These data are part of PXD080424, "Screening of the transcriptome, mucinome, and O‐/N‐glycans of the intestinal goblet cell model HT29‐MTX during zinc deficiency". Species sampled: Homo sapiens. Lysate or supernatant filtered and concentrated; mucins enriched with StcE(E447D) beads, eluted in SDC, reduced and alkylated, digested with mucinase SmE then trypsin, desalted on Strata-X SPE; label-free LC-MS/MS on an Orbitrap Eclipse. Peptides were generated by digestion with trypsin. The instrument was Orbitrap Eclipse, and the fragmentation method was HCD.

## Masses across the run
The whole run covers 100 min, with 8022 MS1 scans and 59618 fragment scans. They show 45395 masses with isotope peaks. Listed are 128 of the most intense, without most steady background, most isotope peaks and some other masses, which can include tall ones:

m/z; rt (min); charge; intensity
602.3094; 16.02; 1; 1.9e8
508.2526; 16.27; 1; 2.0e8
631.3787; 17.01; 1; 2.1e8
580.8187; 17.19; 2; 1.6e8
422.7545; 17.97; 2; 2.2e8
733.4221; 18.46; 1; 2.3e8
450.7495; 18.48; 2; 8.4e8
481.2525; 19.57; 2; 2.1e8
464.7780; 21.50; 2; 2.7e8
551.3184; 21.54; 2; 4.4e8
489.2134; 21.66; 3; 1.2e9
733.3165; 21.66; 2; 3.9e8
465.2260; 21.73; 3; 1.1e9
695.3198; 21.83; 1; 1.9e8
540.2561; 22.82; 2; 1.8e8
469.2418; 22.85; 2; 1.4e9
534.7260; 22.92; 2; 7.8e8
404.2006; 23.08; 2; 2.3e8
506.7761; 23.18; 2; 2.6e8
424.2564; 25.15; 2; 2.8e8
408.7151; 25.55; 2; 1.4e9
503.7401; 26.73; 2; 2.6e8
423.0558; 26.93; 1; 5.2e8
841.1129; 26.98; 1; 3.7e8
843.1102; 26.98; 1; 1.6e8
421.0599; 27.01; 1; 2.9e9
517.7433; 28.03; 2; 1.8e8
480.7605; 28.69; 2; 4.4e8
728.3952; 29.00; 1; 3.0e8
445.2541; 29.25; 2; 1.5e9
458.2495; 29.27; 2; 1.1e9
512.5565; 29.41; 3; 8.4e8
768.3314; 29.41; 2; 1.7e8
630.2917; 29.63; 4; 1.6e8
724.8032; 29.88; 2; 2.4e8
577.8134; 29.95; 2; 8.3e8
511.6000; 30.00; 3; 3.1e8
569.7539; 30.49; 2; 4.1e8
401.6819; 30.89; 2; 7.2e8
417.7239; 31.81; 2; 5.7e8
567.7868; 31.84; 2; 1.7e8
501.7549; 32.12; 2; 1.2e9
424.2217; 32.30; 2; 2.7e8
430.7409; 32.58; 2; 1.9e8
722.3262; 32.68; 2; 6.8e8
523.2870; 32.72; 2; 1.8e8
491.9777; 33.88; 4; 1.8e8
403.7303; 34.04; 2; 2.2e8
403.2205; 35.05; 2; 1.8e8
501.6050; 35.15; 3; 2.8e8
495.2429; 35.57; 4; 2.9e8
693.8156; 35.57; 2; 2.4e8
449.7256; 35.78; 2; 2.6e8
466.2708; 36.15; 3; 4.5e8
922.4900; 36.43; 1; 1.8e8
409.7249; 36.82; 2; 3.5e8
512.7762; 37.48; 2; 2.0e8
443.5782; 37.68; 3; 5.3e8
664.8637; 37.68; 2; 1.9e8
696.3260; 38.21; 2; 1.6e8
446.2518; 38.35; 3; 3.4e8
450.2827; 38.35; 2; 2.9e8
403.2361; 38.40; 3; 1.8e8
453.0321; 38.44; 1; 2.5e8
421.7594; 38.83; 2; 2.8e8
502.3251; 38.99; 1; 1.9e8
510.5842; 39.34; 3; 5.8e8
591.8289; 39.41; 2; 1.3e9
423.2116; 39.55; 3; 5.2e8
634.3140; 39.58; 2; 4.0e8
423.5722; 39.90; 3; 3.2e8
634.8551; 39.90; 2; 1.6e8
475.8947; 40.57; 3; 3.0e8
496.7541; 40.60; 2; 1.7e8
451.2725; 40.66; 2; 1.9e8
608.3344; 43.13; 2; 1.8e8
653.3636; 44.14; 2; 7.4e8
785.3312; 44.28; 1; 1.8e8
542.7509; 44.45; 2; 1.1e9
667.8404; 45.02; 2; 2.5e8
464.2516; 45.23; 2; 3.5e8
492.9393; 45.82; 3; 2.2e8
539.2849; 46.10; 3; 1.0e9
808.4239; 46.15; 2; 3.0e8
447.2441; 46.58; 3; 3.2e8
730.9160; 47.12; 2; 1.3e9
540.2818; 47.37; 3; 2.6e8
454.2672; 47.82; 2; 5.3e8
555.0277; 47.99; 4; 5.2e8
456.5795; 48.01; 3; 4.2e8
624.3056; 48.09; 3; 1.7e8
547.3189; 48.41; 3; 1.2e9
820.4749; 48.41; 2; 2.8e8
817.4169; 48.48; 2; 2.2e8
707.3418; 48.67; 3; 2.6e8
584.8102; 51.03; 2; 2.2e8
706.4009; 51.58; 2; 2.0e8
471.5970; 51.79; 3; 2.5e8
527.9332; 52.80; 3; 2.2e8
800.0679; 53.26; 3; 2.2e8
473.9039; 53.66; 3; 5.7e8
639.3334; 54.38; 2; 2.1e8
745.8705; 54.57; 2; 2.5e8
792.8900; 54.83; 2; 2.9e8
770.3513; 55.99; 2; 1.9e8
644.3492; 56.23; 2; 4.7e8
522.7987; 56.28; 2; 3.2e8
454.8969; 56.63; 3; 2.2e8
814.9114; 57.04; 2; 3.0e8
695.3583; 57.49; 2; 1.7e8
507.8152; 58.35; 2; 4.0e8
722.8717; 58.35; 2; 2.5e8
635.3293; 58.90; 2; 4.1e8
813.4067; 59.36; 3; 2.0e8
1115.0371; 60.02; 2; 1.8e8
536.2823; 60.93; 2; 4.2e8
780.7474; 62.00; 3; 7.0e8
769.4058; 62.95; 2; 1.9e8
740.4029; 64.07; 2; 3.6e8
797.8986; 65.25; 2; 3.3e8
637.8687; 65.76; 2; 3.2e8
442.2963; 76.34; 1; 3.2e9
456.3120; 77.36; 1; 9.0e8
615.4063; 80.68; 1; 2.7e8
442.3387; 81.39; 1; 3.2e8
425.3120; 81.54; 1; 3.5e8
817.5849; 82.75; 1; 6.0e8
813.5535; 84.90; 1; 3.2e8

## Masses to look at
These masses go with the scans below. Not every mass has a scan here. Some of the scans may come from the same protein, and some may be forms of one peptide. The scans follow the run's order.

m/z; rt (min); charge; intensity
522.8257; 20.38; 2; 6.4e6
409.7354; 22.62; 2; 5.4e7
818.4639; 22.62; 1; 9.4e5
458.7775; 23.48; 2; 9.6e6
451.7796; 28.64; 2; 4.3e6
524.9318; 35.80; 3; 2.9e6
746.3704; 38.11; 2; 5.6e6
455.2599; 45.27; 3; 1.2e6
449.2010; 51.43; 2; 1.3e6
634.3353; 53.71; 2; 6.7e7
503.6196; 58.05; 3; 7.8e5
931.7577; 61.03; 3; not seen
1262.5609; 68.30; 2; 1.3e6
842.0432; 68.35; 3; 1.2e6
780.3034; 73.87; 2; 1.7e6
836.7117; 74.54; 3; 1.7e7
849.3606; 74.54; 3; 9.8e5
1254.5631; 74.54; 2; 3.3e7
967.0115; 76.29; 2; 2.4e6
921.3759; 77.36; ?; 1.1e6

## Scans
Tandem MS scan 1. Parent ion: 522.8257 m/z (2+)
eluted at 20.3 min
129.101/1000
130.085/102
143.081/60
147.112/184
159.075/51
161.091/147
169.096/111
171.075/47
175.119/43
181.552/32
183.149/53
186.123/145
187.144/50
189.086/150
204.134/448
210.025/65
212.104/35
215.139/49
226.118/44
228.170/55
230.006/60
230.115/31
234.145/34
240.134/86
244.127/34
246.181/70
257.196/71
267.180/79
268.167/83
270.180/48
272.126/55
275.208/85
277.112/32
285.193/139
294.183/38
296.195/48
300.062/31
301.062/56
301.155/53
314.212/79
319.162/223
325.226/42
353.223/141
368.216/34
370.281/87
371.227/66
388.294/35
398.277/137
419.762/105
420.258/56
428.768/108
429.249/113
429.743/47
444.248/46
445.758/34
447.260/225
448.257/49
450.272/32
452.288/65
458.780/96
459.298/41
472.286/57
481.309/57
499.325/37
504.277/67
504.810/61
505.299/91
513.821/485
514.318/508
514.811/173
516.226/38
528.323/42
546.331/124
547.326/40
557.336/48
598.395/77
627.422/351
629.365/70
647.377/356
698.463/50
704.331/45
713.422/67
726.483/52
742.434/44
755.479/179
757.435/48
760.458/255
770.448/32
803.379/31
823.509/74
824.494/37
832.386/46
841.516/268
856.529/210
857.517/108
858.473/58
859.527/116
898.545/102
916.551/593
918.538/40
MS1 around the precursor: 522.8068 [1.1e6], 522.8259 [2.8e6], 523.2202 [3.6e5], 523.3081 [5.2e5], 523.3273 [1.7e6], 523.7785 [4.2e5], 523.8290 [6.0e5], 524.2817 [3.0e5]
Peptide candidates:
#1 KGVITVKDGK - very strong
Annotated peaks: y1-H2O (129.101); y1-NH3 (130.085); y1 (147.112); b2-NH3 (169.096); b2 (186.123); internal IT-CO (187.144); y2 (204.134); internal IT (215.139); internal VK (228.170); a3 (257.196); b3-H2O (267.180); b3-NH3 (268.167); internal GVI (270.180); b3 (285.193); y3-H2O (301.155); y3 (319.162); a4 (370.281); internal GVIT (371.227); b4 (398.277); y4-H2O (429.249); internal TVKD (444.248); y4 (447.260); y9-NH3++ (450.272); y9++ (458.780); b5-H2O (481.309); b5 (499.325); precursor-H2O++ (513.821); precursor-NH3++ (514.318); y5-H2O (528.323); y5 (546.331); b6 (598.395); y6-H2O (629.365); y6 (647.377); b7 (726.483); y7-H2O (742.434); y7 (760.458); b8-H2O (823.509); b8-NH3 (824.494); b8 (841.516); y8 (859.527); b9 (898.545); y9 (916.551)

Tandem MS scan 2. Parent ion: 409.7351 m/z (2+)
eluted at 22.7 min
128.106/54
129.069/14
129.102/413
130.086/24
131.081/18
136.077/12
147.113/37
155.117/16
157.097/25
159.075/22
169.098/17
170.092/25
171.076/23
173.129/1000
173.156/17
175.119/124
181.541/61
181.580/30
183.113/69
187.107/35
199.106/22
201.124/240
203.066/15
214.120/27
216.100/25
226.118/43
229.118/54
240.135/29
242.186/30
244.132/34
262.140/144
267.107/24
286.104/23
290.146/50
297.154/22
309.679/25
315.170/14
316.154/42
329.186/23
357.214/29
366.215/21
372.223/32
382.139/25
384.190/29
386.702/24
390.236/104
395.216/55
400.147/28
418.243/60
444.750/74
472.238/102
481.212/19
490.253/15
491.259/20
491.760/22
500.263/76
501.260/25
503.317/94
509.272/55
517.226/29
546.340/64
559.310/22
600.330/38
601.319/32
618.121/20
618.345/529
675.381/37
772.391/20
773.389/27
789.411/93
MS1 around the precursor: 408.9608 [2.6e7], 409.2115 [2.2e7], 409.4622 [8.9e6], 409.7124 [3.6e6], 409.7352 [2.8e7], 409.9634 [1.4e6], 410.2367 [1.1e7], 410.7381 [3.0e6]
Peptide candidates:
#1 SIDLKDK - very strong
Annotated peaks: y1-H2O (129.102); y1-NH3 (130.086); y1 (147.113); a2 (173.129); b2-H2O (183.113); b2 (201.124); internal ID (229.118); internal LK (242.186); y2-H2O (244.132); y2 (262.140); y5++ (309.679); b3 (316.154); y6-H2O++ (357.214); y6++ (366.215); y3-H2O (372.223); y3 (390.236); internal DLKD (472.238); y4 (503.317); y5-H2O (600.330); y5-NH3 (601.319); y5 (618.345)
Probably co-isolated: VGGTSDVEVNEKKDR (4+), giving b2 (157.097); y1 (175.119); b3 (214.120); y2 (290.146); y3 (418.243); b6 (517.226); y4 (546.340); y5 (675.381)

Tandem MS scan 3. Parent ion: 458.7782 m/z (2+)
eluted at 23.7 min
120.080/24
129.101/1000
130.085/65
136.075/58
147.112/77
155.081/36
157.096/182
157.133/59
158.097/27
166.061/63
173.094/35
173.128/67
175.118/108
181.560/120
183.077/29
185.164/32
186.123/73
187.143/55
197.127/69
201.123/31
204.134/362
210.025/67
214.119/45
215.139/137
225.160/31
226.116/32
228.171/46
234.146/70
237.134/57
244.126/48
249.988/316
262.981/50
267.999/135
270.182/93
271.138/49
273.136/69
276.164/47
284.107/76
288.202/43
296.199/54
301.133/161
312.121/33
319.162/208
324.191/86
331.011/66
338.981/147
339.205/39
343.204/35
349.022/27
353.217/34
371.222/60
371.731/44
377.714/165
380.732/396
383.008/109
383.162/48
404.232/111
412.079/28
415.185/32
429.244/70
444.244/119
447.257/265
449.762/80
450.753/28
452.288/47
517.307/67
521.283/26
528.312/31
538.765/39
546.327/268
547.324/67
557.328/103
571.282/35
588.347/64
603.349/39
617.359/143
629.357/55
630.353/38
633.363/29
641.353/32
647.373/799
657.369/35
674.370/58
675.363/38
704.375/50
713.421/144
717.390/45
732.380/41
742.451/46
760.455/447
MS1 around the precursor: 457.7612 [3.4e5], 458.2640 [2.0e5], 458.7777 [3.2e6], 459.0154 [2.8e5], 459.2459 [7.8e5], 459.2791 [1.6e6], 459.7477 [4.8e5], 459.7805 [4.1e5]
Against scan 1, the neutral mass is about 128.09 Da lighter. The peaks in common include scan 1's y1, y2, y3, y4, y5, y6 and y7. Shifted by that mass: that scan's b3 to 157.096 (b2 here), b4 to 270.182 (b3 here), b8 to 713.421 (b7 here).
Peptide candidates:
#1 GVITVKDGK - very strong
Annotated peaks: a2 (129.101); y1-NH3 (130.085); y1 (147.112); b2 (157.096); internal TV-CO (173.128); y2-H2O (186.123); internal IT-CO (187.143); internal IT-H2O (197.127); internal TV (201.123); y2 (204.134); internal IT (215.139); internal VK (228.171); b3 (270.182); y3 (319.162); y6++ (324.191); b4-H2O (353.217); y7-H2O++ (371.731); y7++ (380.732); y4-H2O (429.244); internal TVKD (444.244); y4 (447.257); b5-H2O (452.288); y5-H2O (528.312); y5 (546.327); y6-H2O (629.357); y6-NH3 (630.353); y6 (647.373); b7 (713.421); y7-H2O (742.451); y7 (760.455)

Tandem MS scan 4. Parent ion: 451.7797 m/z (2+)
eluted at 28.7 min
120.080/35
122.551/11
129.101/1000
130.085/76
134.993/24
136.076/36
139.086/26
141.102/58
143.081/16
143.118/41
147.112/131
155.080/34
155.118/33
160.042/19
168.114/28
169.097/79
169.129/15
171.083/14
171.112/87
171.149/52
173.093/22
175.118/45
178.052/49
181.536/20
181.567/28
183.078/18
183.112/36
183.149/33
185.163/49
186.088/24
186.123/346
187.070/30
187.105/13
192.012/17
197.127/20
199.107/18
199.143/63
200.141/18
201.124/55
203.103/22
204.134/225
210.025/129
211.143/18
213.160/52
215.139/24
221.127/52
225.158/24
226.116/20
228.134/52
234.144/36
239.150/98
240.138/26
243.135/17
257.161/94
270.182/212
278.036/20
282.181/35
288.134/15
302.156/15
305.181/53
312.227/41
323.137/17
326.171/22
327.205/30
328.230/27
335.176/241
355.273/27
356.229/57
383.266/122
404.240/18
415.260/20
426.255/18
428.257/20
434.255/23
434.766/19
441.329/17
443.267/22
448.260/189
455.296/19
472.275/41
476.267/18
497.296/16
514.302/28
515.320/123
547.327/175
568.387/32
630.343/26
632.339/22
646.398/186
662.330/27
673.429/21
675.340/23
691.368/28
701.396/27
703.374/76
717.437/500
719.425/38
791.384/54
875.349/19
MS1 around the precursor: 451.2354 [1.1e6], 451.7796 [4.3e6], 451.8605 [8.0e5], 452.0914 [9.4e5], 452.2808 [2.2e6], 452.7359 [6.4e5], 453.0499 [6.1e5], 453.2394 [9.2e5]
Peptide candidates:
#1 GKAVVLMGK - very strong
Annotated peaks: y1-H2O (129.101); y1-NH3 (130.085); y1 (147.112); b2-H2O (168.114); b2-NH3 (169.097); b2 (186.123); y2-NH3 (187.105); y2 (204.134); b3-H2O (239.150); b3-NH3 (240.138); b3 (257.161); internal AVV (270.182); internal LMG (302.156); internal VVL (312.227); y3 (335.176); b4 (356.229); internal AVVL (383.266); precursor-NH3++ (443.267); y4 (448.260); b5 (455.296); y5 (547.327); b6 (568.387); y6 (646.398); y7 (717.437)

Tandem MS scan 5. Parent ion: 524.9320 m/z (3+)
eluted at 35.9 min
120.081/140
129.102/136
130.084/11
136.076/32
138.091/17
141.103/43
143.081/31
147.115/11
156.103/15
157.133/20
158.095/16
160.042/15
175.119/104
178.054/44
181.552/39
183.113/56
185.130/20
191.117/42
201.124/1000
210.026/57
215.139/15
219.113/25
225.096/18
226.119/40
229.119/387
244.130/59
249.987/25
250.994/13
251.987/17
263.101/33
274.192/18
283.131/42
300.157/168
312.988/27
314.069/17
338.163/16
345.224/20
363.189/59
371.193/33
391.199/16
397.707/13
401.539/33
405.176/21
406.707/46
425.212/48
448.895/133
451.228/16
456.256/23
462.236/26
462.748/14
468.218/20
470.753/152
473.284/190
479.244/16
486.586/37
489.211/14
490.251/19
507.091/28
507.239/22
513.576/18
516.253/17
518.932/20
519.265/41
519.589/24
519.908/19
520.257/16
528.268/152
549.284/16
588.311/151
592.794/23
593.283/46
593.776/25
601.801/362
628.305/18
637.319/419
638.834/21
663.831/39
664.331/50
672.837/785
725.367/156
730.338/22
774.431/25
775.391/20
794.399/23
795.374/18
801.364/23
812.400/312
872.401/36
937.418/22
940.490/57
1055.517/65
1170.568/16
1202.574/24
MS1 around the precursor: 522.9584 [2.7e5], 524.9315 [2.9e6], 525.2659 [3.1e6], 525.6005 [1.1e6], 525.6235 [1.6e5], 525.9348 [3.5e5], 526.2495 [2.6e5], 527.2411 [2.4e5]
Peptide candidates:
#1 DLAAFDKSHDQAVR - very strong
Annotated peaks: imm F (120.081); internal AA (143.081); internal LA-CO (157.133); y1-NH3 (158.095); y1 (175.119); internal LA (185.130); internal AF-CO (191.117); a2 (201.124); internal AF (219.113); b2 (229.119); internal DK (244.130); internal FD (263.101); b3 (300.157); y3 (345.224); y6++ (363.189); b4 (371.193); internal FDK (391.199); internal AAFD (405.176); y7++ (406.707); y11+++ (425.212); y12+++ (448.895); y4-NH3 (456.256); y8-NH3++ (462.236); internal DKSH (468.218); y8++ (470.753); y4 (473.284); y13+++ (486.586); precursor-H2O+++ (518.932); y9++ (528.268); y5 (588.311); y10-H2O++ (592.794); y10-NH3++ (593.283); y10++ (601.801); y11++ (637.319); y12-H2O++ (663.831); y12-NH3++ (664.331); y12++ (672.837); y6 (725.367); y7-H2O (794.399); y7-NH3 (795.374); y7 (812.400); y8 (940.490); y9 (1055.517)

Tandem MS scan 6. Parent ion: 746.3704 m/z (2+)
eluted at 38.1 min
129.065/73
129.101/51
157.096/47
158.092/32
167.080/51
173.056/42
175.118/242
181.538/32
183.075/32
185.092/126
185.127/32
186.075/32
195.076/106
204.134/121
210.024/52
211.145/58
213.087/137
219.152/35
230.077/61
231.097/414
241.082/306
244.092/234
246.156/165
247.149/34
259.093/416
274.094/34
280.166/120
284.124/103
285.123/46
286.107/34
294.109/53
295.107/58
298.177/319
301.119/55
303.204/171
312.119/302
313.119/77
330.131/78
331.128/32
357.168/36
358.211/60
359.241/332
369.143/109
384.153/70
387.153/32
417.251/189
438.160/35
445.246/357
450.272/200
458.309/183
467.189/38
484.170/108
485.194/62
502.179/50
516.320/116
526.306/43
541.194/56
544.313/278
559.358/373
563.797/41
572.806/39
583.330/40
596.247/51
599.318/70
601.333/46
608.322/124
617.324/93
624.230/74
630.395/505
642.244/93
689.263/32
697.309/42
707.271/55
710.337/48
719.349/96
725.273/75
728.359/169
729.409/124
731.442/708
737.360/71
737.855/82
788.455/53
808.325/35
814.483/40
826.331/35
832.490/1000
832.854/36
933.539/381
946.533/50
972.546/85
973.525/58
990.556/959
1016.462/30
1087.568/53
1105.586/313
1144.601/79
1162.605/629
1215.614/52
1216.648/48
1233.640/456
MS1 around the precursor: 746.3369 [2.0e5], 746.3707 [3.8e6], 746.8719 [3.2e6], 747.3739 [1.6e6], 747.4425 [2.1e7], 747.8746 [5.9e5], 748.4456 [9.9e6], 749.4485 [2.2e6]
Peptide candidates:
#1 EEAGDGTTTATVLAR - very strong
Annotated peaks: internal AG (129.065); y1-NH3 (158.092); internal GD (173.056); y1 (175.118); internal LA (185.127); internal GDG (230.077); a2 (231.097); b2-H2O (241.082); internal AGD (244.092); y2 (246.156); b2 (259.093); b3-H2O (312.119); b3 (330.131); y3 (359.241); b4-H2O (369.143); b4 (387.153); y4 (458.309); b5-H2O (484.170); b5 (502.179); b6-H2O (541.194); y5 (559.358); y12-H2O++ (572.806); y13-H2O++ (608.322); y13++ (617.324); y6 (630.395); b7-H2O (642.244); y7 (731.442); precursor-H2O++ (737.360); precursor-NH3++ (737.855); y8-H2O (814.483); y8 (832.490); y9 (933.539); y10-H2O (972.546); y10-NH3 (973.525); y10 (990.556); y11-H2O (1087.568); y11 (1105.586); y12-H2O (1144.601); y12 (1162.605); y13 (1233.640)

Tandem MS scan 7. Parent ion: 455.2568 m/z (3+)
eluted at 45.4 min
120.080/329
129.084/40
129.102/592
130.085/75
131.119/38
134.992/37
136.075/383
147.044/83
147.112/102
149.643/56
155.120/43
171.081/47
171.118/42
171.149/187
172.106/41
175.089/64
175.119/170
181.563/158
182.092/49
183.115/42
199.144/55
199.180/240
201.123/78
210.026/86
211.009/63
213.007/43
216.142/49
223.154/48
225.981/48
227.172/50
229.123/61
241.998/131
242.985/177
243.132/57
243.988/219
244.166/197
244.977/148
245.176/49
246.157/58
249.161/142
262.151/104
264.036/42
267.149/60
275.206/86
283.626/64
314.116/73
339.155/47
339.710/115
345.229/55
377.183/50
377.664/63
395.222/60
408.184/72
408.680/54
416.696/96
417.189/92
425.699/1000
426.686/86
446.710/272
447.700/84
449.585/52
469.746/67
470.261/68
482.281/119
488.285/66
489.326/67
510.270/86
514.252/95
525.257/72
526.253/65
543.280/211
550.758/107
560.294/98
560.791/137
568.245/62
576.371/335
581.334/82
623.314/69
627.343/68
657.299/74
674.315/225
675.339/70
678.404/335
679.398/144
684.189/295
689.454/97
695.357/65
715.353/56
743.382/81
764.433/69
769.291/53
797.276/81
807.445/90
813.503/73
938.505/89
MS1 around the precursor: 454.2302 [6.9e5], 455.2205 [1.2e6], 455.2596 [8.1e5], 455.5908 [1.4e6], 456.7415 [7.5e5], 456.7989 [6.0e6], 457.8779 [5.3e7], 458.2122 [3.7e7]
Peptide candidates:
#1 LLQAMEPVHVAR - very strong
Annotated peaks: y1 (175.119); a2 (199.180); b2 (227.172); y2 (246.157); y6++ (339.710); y3 (345.229); y7-H2O++ (395.222); precursor-NH3+++ (449.585); y8++ (469.746); y4 (482.281); b9++ (510.270); y10-H2O++ (560.294); y10-NH3++ (560.791); y6 (678.404); y7 (807.445); y8 (938.505)

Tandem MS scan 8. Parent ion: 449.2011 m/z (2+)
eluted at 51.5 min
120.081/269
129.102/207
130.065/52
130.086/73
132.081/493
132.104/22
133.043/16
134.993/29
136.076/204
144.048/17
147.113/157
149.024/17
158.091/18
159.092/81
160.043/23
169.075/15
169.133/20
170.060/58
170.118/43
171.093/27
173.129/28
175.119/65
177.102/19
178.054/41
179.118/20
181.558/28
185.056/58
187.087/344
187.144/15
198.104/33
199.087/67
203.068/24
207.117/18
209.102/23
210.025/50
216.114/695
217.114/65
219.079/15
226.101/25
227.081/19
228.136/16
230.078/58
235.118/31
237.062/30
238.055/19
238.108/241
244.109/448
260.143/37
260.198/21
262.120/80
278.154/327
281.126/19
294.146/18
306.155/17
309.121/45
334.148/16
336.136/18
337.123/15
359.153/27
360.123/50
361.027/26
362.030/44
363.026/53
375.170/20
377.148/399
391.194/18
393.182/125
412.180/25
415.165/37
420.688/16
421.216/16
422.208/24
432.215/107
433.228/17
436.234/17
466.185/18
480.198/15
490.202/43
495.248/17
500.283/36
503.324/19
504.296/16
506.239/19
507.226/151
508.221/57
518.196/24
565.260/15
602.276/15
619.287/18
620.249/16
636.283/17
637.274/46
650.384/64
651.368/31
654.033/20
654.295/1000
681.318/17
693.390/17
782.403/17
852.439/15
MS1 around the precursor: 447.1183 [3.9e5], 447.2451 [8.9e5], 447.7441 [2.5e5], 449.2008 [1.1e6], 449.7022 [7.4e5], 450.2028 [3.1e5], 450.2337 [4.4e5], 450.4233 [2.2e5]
Peptide candidates:
#1 GWFNDMK - very strong
Annotated peaks: imm F (120.081); y1-H2O (129.102); y1-NH3 (130.086); y1 (147.113); imm W (159.092); a2 (216.114); b2-H2O (226.101); internal ND (230.078); b2 (244.109); y2-H2O (260.143); internal FN (262.120); y2 (278.154); y3-H2O (375.170); internal FND (377.148); y3 (393.182); y6-NH3++ (412.180); y6++ (420.688); y4-NH3 (490.202); y4 (507.226); b5 (620.249); y5-H2O (636.283); y5-NH3 (637.274); y5 (654.295)

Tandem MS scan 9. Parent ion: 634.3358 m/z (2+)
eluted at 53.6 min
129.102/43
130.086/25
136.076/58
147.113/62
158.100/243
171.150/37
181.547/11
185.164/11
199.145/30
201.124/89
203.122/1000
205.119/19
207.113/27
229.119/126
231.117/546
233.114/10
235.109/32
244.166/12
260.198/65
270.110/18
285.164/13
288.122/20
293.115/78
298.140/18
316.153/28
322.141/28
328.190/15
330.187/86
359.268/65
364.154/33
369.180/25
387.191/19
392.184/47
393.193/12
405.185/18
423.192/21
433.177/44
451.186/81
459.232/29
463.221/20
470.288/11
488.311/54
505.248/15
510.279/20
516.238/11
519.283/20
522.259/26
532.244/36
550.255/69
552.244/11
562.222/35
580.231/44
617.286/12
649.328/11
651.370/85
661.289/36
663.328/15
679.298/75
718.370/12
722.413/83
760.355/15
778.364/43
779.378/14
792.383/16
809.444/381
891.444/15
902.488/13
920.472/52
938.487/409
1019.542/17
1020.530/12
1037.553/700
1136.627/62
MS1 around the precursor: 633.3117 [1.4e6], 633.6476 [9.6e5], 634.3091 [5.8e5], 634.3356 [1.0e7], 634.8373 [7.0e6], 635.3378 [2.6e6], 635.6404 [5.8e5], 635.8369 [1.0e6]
Peptide candidates:
#1 MVVESAYEVIK - very strong
Annotated peaks: y1-H2O (129.102); y1-NH3 (130.086); imm Y (136.076); y1 (147.113); internal VV-CO (171.150); internal VV (199.145); internal VE-CO (201.124); a2 (203.122); internal AY-CO (207.113); internal VE (229.119); b2 (231.117); internal AY (235.109); y2 (260.198); internal ESA-H2O (270.110); internal ESA (288.122); internal YE (293.115); internal VES-H2O (298.140); internal VES (316.153); internal SAY (322.141); internal VVE (328.190); b3 (330.187); y3 (359.268); internal AYE (364.154); internal VESA (387.191); internal YEV (392.184); internal ESAY (451.186); b4 (459.232); internal AYEV (463.221); y4 (488.311); y9-H2O++ (510.279); y9++ (519.283); y5 (651.370); y6 (722.413); y7 (809.444); y8-H2O (920.472); y8 (938.487); y9-H2O (1019.542); y9-NH3 (1020.530); y9 (1037.553); y10 (1136.627)

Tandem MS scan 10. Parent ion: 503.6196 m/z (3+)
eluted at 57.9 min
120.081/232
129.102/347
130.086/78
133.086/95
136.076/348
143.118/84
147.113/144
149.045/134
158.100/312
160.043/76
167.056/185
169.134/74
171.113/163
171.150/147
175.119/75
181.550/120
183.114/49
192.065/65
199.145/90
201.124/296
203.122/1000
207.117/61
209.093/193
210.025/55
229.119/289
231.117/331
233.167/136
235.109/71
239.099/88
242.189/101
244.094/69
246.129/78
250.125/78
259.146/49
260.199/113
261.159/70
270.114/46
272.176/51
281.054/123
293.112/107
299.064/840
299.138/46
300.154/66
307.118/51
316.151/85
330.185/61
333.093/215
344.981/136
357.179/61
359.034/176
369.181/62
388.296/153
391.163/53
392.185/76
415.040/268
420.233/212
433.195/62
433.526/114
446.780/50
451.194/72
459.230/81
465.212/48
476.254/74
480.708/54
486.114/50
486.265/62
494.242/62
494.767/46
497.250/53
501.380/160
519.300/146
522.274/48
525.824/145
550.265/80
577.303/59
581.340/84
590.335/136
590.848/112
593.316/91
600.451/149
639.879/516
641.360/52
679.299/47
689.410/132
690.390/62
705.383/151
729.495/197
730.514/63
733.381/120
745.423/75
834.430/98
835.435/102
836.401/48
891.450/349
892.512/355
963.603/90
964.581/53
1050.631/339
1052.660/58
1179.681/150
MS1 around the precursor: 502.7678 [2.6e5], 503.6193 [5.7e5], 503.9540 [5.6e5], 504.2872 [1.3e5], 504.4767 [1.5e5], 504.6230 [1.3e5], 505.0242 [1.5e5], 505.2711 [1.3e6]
Relative to scan 9, the neutral mass is about 241.18 Da heavier. The peaks in common include that scan's b2, b3, b4, y1 and y2. Shifted by that mass: that scan's y3 to 600.451 (y5 here), y4 to 729.495 (y6 here), y6 to 963.603 (y8 here), y7 to 1050.631 (y9 here), y8 to 1179.681 (y10 here).
Peptide candidates:
#1 MVVESAYEVIKLK - very strong
Annotated peaks: y1-H2O (129.102); y1-NH3 (130.086); imm Y (136.076); y1 (147.113); a2 (203.122); b2 (231.117); y2-H2O (242.189); y2 (260.199); internal VES (316.151); b3 (330.185); y3 (388.296); internal YEV (392.185); y7++ (446.780); b4 (459.230); y4 (501.380); y9++ (525.824); y10-H2O++ (581.340); y10++ (590.335); y5 (600.451); y11++ (639.879); y12++ (689.410); y6 (729.495); y8 (963.603); y9 (1050.631); y10 (1179.681)

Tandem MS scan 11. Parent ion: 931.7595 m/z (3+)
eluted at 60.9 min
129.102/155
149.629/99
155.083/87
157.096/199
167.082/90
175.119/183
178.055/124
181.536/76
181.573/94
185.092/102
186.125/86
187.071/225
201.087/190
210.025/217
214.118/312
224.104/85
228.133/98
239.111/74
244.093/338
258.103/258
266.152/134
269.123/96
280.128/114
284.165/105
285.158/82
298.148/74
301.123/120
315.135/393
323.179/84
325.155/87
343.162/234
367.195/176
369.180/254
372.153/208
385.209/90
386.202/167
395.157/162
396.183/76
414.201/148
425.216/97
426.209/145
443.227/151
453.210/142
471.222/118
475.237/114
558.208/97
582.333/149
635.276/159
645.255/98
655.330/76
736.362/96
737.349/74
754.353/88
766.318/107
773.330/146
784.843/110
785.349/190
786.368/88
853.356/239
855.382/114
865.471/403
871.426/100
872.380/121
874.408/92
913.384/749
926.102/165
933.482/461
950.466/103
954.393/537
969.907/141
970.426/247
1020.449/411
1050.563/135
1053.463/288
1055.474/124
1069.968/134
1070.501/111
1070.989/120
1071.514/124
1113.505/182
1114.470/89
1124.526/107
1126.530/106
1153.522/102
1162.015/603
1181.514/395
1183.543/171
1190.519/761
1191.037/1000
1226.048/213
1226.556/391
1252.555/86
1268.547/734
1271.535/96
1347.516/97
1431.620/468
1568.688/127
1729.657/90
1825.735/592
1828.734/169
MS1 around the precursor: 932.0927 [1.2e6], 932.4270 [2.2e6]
Peptide candidates:
#1 VGGEAGPSVTLPC[Carbamidomethyl]HYSGAVTSMC[Carbamidomethyl]WNR - very strong
Annotated peaks: a2 (129.102); internal GP (155.083); b2 (157.096); internal PS-H2O (167.082); y1 (175.119); internal PS (185.092); a3 (186.125); internal GE (187.071); internal EA (201.087); b3 (214.118); internal GAV (228.133); internal GGE (244.093); b4-H2O (325.155); b4 (343.162); internal PSVT (385.209); a5 (386.202); b5-H2O (396.183); b5 (414.201); a6 (443.227); b6-H2O (453.210); b6 (471.222); y3 (475.237); y4 (635.276); b9-H2O (736.362); b15-H2O++ (754.353); y5 (766.318); y13++ (784.843); y13++ isotope (785.349); y6 (853.356); y15++ (913.384); y7 (954.393); y16++ (969.907); y17++ (1020.449); y8 (1053.463); y18++ (1069.968); b22-H2O++ (1070.989); y19++ (1113.505); y20-NH3++ (1153.522); y20++ (1162.015); y10 (1181.514); y21++ (1190.519); y22++ (1226.048); y22++ isotope (1226.556); y11 (1268.547); y12 (1431.620); y13 (1568.688); y15 (1825.735)

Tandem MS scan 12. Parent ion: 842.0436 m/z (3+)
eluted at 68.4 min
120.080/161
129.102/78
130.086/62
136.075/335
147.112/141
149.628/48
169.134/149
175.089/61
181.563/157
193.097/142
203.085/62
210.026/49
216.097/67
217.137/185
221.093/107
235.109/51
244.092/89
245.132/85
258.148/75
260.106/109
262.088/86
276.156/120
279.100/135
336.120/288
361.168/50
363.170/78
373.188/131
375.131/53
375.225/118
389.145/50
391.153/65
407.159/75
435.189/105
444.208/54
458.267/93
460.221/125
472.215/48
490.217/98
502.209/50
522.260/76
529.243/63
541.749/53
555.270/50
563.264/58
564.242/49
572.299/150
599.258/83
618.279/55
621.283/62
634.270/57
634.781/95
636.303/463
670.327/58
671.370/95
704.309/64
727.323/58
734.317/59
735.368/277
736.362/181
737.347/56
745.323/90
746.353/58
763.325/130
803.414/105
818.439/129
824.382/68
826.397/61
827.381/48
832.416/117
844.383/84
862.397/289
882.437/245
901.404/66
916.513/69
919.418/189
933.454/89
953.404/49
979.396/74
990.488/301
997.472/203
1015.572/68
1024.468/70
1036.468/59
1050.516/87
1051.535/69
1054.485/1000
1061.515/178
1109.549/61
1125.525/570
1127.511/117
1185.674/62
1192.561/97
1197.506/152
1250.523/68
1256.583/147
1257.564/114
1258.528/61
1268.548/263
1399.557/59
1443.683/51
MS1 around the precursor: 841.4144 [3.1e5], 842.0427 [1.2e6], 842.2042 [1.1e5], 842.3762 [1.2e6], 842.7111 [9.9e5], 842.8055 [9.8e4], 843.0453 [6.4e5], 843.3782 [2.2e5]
Peptide candidates:
#1 IMQSSSEVGYDAMAGDFVNM[Oxidation]VEK - very strong
Annotated peaks: imm F (120.080); y1-H2O (129.102); y1-NH3 (130.086); imm Y (136.075); y1 (147.112); internal AM-CO (175.089); internal GY-CO (193.097); internal AM (203.085); internal QS (216.097); a2 (217.137); internal GY (221.093); internal AGD (244.092); b2 (245.132); y2-H2O (258.148); internal MQ (260.106); y2 (276.156); internal YD (279.100); internal GYD (336.120); b3 (373.188); internal MAGD (375.131); y3 (375.225); internal VGYD (435.189); b4 (460.221); y4 (522.260); b5-H2O (529.243); y10++ (563.264); y5-CH4SO (572.299); y5 (636.303); y6-CH4SO (671.370); y6 (735.368); b7-H2O (745.323); b7 (763.325); y7-CH4SO (818.439); b8-H2O (844.383); b8 (862.397); y7 (882.437); b9-H2O (901.404); b9 (919.418); y9-CH4SO (990.488); y8 (997.472); y9-H2O (1036.468); y9 (1054.485); y10 (1125.525); y11-CH4SO (1192.561); b11 (1197.506); b12-H2O (1250.523); b12 (1268.548)

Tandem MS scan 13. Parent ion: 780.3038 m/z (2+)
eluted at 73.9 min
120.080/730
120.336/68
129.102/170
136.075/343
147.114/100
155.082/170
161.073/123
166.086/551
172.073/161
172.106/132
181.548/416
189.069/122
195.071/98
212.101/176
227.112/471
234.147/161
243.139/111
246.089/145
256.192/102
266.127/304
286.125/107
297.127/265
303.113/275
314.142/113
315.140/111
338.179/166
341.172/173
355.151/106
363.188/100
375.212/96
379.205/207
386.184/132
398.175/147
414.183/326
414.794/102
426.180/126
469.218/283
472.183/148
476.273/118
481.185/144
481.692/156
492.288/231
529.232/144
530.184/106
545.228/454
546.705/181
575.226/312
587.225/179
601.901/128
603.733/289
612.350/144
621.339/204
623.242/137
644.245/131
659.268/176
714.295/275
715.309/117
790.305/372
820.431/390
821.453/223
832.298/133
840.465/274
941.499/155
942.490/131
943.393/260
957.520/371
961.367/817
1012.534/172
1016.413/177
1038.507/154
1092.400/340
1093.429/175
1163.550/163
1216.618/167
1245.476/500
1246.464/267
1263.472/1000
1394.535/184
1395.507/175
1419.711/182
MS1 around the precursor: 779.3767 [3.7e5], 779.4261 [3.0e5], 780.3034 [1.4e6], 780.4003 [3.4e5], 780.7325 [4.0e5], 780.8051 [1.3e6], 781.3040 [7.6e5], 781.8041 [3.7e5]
Peptide candidates:
#1 PGMGAMGGMGGGMGGGMF - very strong
Annotated peaks: imm F (120.080); b2 (155.082); y1 (166.086); internal GGG (172.073); b3 (286.125); y2 (297.127); internal GGMG (303.113); a5 (386.184); b5 (414.183); b6 (545.228); b8 (659.268); b9 (790.305); b12 (961.367); b13 (1092.400); b16-H2O (1245.476); b16 (1263.472); b17 (1394.535)

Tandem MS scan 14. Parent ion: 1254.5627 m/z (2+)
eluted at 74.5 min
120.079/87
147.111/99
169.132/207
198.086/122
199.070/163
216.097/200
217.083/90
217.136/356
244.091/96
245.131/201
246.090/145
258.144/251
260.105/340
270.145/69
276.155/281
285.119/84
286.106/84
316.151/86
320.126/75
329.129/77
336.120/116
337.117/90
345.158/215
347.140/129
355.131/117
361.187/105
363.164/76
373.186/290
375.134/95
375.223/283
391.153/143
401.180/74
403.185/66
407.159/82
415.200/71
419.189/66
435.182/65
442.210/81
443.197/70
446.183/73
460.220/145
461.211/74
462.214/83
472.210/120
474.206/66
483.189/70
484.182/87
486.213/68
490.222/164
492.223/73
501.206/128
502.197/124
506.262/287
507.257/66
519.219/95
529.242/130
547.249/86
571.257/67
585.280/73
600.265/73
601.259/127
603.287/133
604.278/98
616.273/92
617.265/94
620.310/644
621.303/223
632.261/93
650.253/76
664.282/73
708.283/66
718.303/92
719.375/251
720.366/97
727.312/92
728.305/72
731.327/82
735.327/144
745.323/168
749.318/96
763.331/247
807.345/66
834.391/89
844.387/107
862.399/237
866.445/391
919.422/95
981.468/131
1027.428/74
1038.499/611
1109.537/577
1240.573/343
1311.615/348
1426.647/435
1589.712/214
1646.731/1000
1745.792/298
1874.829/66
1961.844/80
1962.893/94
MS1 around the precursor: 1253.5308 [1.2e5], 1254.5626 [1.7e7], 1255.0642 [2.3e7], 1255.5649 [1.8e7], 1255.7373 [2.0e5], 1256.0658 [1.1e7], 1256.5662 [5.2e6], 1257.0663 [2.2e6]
Against scan 12, this peptide measures about 16.00 Da lighter. Shared peaks include that scan's b3, b4, b7, b8, b9, y1, y2 and y3. Shifted by that mass: that scan's y4 to 506.262, y5 to 620.310, y6 to 719.375, y7 to 866.445, y8 to 981.468.
Peptide candidates:
#1 IMQSSSEVGYDAMAGDFVNMVEK - very strong
Annotated peaks: imm F (120.079); y1 (147.111); internal QS-H2O (198.086); internal SE-H2O (199.070); internal QS (216.097); internal SE (217.083); a2 (217.136); internal AGD (244.091); b2 (245.131); internal NM (246.090); y2-H2O (258.144); internal MQ (260.105); y2 (276.155); internal SEV (316.151); internal GDF (320.126); internal MQS-H2O (329.129); internal GYD (336.120); internal VNM (345.158); internal MQS (347.140); internal FVN (361.187); b3 (373.186); internal MAGD (375.134); y3 (375.223); internal SSEV (403.185); internal GYDA (407.159); b4-H2O (442.210); b4-NH3 (443.197); b4 (460.220); y4 (506.262); b5-H2O (529.242); b5 (547.249); y5-NH3 (603.287); b6-H2O (616.273); b6-NH3 (617.265); y5 (620.310); y6 (719.375); b7-H2O (745.323); b7 (763.331); b8-H2O (844.387); b8 (862.399); y7 (866.445); b9 (919.422); y8 (981.468); y9 (1038.499); y10 (1109.537); y11 (1240.573); y12 (1311.615); y13 (1426.647); y14 (1589.712); y15 (1646.731); y16 (1745.792); y17 (1874.829); y18 (1961.844)

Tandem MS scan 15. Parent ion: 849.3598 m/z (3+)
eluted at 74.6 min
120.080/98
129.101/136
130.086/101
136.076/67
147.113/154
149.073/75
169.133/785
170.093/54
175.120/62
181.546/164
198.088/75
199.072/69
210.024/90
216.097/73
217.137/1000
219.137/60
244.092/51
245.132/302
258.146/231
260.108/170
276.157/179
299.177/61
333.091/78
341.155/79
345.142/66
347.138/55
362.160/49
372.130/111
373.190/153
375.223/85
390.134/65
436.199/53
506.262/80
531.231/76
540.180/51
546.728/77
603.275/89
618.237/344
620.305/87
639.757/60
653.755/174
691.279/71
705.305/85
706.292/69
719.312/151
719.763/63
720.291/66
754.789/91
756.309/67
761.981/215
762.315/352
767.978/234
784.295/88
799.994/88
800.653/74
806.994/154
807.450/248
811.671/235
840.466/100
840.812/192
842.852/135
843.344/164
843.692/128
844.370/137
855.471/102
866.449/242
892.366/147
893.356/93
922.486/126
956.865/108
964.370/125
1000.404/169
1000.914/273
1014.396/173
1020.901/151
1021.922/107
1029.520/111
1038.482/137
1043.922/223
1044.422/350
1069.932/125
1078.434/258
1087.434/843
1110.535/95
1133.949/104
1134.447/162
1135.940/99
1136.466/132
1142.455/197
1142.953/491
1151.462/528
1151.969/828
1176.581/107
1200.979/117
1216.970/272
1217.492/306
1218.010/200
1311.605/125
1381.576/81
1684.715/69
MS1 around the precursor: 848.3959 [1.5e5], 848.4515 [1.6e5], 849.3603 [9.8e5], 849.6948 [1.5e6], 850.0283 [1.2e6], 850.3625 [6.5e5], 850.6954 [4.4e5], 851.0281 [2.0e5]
Relative to scan 14, the neutral mass is about 37.95 Da heavier. The peaks in common include that scan's y1, y2, y3, y4, y5, y7, y9 and y12.
Peptide candidates:
#1 IMQSSSEVGYDAMAGDFVNMVEK, carrying a calcium ion in place of two protons (+37.947 Da) at an undetermined site - strong
Annotated peaks: imm F (120.080); y1-H2O (129.101); y1-NH3 (130.086); imm Y (136.076); y1 (147.113); internal QS-H2O (198.088); internal QS (216.097); a2 (217.137); internal AGD (244.092); b2 (245.132); y2-H2O (258.146); internal MQ (260.108); y2 (276.157); internal MQS (347.138); b3 (373.190); y3 (375.223); y4 (506.262); y5-NH3 (603.275); y5 (620.305); y21+++ (767.978); precursor-H2O+++ (843.344); precursor-NH3+++ (843.692); y7 (866.449); y16++ (892.366); y18++ (1000.404); y18++ isotope (1000.914); y9 (1038.482); y19++ (1043.922); y19++ isotope (1044.422); y20-H2O++ (1078.434); y20++ (1087.434); y21-H2O++ (1142.455); y21-NH3++ (1142.953); y21++ (1151.462); y21++ isotope (1151.969); y22++ (1216.970); y12 (1311.605)

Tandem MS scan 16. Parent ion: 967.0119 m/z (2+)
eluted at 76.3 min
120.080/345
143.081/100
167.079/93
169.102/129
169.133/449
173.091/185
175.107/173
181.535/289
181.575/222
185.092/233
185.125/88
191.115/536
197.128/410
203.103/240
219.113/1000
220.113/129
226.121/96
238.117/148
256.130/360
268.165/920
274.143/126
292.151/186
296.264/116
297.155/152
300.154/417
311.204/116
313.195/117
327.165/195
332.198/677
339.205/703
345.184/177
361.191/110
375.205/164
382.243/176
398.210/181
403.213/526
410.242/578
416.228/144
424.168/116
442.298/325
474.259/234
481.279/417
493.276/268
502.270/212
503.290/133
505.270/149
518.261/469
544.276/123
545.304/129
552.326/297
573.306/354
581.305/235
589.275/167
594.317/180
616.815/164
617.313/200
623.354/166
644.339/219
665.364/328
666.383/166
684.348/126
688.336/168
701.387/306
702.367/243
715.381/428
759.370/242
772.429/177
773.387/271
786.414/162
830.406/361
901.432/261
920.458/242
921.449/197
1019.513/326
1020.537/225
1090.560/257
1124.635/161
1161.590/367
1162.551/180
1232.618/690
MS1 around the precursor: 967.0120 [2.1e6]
Peptide candidates:
#1 AFLADPSAFVAAAPVAAATTA - very strong
Annotated peaks: imm F (120.080); y2-H2O (173.091); a2 (191.115); b2 (219.113); internal PSA-H2O (238.117); internal PSA (256.130); internal APV (268.165); y3-H2O (274.143); y3 (292.151); internal LAD (300.154); b3 (332.198); internal AAPV (339.205); y4-H2O (345.184); internal PVAAA (410.242); internal PSAFV (502.270); y6 (505.270); b5 (518.261); internal PSAFVA (573.306); b7-H2O (684.348); y8 (701.387); y9 (772.429); b8 (773.387); b9 (920.458); b10 (1019.513); b11 (1090.560); b12 (1161.590); b13 (1232.618)

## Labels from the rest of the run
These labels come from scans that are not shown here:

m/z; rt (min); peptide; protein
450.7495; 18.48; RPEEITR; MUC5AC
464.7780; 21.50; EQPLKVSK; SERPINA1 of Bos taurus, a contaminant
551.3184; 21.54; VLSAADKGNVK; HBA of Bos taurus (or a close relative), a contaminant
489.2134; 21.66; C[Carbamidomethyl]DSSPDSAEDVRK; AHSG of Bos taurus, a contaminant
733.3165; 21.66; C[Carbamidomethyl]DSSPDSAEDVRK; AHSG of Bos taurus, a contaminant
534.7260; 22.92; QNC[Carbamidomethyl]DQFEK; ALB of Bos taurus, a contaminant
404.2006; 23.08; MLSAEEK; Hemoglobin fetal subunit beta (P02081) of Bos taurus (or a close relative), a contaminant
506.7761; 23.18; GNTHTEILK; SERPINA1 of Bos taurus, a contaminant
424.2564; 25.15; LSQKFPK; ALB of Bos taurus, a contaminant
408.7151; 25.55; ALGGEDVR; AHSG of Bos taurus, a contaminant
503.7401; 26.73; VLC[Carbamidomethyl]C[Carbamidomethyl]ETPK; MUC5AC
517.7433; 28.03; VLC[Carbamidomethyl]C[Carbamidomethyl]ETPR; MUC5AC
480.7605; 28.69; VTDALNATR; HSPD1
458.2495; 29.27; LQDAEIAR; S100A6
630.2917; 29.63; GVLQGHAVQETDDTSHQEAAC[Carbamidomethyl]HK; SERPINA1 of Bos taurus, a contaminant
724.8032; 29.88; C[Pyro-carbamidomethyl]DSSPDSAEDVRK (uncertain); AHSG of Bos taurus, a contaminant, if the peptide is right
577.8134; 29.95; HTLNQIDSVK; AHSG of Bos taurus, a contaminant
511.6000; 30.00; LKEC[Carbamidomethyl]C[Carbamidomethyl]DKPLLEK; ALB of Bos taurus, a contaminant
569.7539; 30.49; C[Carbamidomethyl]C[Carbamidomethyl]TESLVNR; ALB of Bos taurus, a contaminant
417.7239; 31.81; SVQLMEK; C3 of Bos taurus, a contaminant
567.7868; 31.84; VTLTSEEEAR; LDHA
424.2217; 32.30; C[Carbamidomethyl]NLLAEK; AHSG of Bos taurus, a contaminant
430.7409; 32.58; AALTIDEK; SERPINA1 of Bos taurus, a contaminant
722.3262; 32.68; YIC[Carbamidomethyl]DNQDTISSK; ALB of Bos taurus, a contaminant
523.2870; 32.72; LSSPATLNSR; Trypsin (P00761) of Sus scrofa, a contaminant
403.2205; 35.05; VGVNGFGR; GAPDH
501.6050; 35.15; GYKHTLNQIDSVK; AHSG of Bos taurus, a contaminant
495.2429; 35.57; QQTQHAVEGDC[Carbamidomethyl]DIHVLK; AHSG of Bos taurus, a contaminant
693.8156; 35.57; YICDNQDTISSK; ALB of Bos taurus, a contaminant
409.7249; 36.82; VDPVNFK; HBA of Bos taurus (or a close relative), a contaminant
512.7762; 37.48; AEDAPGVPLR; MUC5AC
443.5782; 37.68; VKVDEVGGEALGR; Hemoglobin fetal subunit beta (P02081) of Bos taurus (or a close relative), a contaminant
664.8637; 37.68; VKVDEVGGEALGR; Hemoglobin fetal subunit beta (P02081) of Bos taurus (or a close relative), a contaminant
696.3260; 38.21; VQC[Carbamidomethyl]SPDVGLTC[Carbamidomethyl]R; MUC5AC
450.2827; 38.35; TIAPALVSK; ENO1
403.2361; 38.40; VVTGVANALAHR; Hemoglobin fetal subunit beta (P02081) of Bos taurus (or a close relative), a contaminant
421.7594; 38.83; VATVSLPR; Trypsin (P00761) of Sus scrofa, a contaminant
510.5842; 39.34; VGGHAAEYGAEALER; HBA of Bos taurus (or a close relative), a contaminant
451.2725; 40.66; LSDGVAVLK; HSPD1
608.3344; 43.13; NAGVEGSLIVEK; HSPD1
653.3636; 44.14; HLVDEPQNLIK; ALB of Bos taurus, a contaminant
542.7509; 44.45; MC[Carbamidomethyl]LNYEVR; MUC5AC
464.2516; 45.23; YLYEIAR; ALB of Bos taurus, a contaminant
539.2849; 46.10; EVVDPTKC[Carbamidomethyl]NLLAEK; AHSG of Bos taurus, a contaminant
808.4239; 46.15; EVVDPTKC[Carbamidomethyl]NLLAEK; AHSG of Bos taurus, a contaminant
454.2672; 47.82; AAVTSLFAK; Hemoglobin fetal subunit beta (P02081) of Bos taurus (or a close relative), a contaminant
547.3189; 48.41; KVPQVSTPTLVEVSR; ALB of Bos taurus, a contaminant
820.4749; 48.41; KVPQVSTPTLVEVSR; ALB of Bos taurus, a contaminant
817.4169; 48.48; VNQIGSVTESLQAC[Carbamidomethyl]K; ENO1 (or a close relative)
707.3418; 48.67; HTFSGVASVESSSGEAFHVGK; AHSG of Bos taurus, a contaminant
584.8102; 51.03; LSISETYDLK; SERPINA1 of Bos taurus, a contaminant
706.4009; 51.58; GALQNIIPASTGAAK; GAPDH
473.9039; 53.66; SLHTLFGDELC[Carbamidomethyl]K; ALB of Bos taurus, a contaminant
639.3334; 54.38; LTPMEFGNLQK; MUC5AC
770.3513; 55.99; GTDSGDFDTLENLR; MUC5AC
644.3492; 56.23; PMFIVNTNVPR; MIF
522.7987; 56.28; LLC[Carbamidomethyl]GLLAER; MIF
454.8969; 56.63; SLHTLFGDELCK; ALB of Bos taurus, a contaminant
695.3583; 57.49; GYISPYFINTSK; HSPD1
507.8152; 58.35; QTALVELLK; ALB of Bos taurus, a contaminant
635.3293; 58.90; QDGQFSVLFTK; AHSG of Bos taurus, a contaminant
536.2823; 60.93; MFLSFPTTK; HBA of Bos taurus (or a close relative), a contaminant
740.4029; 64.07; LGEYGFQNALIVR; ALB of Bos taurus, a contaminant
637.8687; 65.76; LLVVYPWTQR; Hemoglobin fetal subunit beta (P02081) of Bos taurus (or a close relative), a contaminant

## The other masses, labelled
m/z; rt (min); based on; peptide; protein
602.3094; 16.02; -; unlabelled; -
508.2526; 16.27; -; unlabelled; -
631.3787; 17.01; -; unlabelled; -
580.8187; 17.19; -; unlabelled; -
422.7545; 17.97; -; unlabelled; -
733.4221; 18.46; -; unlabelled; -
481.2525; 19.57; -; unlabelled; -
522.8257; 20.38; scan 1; KGVITVKDGK; HSPD1
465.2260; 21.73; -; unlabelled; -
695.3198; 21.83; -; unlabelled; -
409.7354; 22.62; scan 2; SIDLKDK; HSPD1 (or a close relative)
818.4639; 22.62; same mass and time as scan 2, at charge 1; SIDLKDK; HSPD1 (or a close relative)
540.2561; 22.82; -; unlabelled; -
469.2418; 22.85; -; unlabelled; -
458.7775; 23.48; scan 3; GVITVKDGK; HSPD1
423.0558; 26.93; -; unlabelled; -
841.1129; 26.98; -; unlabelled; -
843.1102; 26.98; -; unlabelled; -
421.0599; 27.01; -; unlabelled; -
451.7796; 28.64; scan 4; GKAVVLMGK; RPLP0
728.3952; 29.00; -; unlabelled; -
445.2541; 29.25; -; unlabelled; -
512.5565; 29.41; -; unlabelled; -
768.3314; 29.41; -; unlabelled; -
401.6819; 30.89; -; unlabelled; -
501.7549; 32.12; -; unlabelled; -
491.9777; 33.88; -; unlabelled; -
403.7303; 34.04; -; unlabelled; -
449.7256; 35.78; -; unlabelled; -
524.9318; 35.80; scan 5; DLAAFDKSHDQAVR; LTA4H
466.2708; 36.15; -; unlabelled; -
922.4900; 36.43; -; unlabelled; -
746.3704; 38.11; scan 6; EEAGDGTTTATVLAR; HSPD1
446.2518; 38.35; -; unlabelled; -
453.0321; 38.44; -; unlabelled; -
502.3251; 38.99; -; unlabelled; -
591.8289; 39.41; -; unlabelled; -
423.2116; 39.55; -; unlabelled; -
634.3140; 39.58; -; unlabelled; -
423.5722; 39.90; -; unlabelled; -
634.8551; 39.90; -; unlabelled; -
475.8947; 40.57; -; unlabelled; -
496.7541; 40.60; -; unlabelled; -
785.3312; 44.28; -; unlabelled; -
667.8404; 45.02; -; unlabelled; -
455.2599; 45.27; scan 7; LLQAMEPVHVAR; PSMD5
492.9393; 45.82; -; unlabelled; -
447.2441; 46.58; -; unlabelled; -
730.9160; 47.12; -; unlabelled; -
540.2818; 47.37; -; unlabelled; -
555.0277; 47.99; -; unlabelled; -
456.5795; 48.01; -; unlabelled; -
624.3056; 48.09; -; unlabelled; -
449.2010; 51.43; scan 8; GWFNDMK; HAVCR1
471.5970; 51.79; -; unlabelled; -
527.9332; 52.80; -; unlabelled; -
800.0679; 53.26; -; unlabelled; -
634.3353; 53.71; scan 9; MVVESAYEVIK; LDHB
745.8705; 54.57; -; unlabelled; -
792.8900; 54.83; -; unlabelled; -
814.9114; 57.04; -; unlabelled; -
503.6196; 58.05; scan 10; MVVESAYEVIKLK; LDHB
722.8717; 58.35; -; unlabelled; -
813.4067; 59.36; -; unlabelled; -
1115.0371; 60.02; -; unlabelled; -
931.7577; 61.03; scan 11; VGGEAGPSVTLPC[Carbamidomethyl]HYSGAVTSMC[Carbamidomethyl]WNR; HAVCR1
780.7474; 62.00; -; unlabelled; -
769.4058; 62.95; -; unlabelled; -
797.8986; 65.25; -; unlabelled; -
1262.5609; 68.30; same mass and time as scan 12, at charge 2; IMQSSSEVGYDAMAGDFVNM[Oxidation]VEK; HSPD1
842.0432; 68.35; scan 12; IMQSSSEVGYDAMAGDFVNM[Oxidation]VEK; HSPD1
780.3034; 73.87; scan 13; PGMGAMGGMGGGMGGGMF; HSPD1
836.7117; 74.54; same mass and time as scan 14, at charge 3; IMQSSSEVGYDAMAGDFVNMVEK; HSPD1
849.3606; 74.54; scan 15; IMQSSSEVGYDAMAGDFVNMVEK, carrying a calcium ion in place of two protons (+37.947 Da) at an undetermined site; HSPD1
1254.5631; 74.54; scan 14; IMQSSSEVGYDAMAGDFVNMVEK; HSPD1
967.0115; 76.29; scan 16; AFLADPSAFVAAAPVAAATTA; RPLP0
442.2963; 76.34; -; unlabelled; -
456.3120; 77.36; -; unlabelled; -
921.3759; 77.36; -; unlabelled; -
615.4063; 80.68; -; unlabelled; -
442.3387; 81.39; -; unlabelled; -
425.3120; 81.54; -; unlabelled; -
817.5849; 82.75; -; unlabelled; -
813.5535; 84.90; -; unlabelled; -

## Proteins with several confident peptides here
- Scans 1, 2, 3, 6, 12, 13, 14 and 15: 6 peptides of 60 kDa heat shock protein, mitochondrial (HSPD1, P10809). These scans cover residues 83-89, 107-121, 196-205, 494-516 and 556-573 of its 573 residues. 1 of the peptides could also come from a close relative.
- Scans 4 and 16: 2 peptides of Large ribosomal subunit protein uL10 (RPLP0, P05388). These scans cover residues 49-57 and 267-287 of its 317 residues.
- Scans 8 and 11: 2 peptides of Hepatitis A virus cellular receptor 1 (HAVCR1, Q96D42). These scans cover residues 24-49 and 111-117 of its 364 residues.
- Scans 9 and 10: 2 peptides of L-lactate dehydrogenase B chain (LDHB, P07195). These scans cover residues 234-246 of its 334 residues.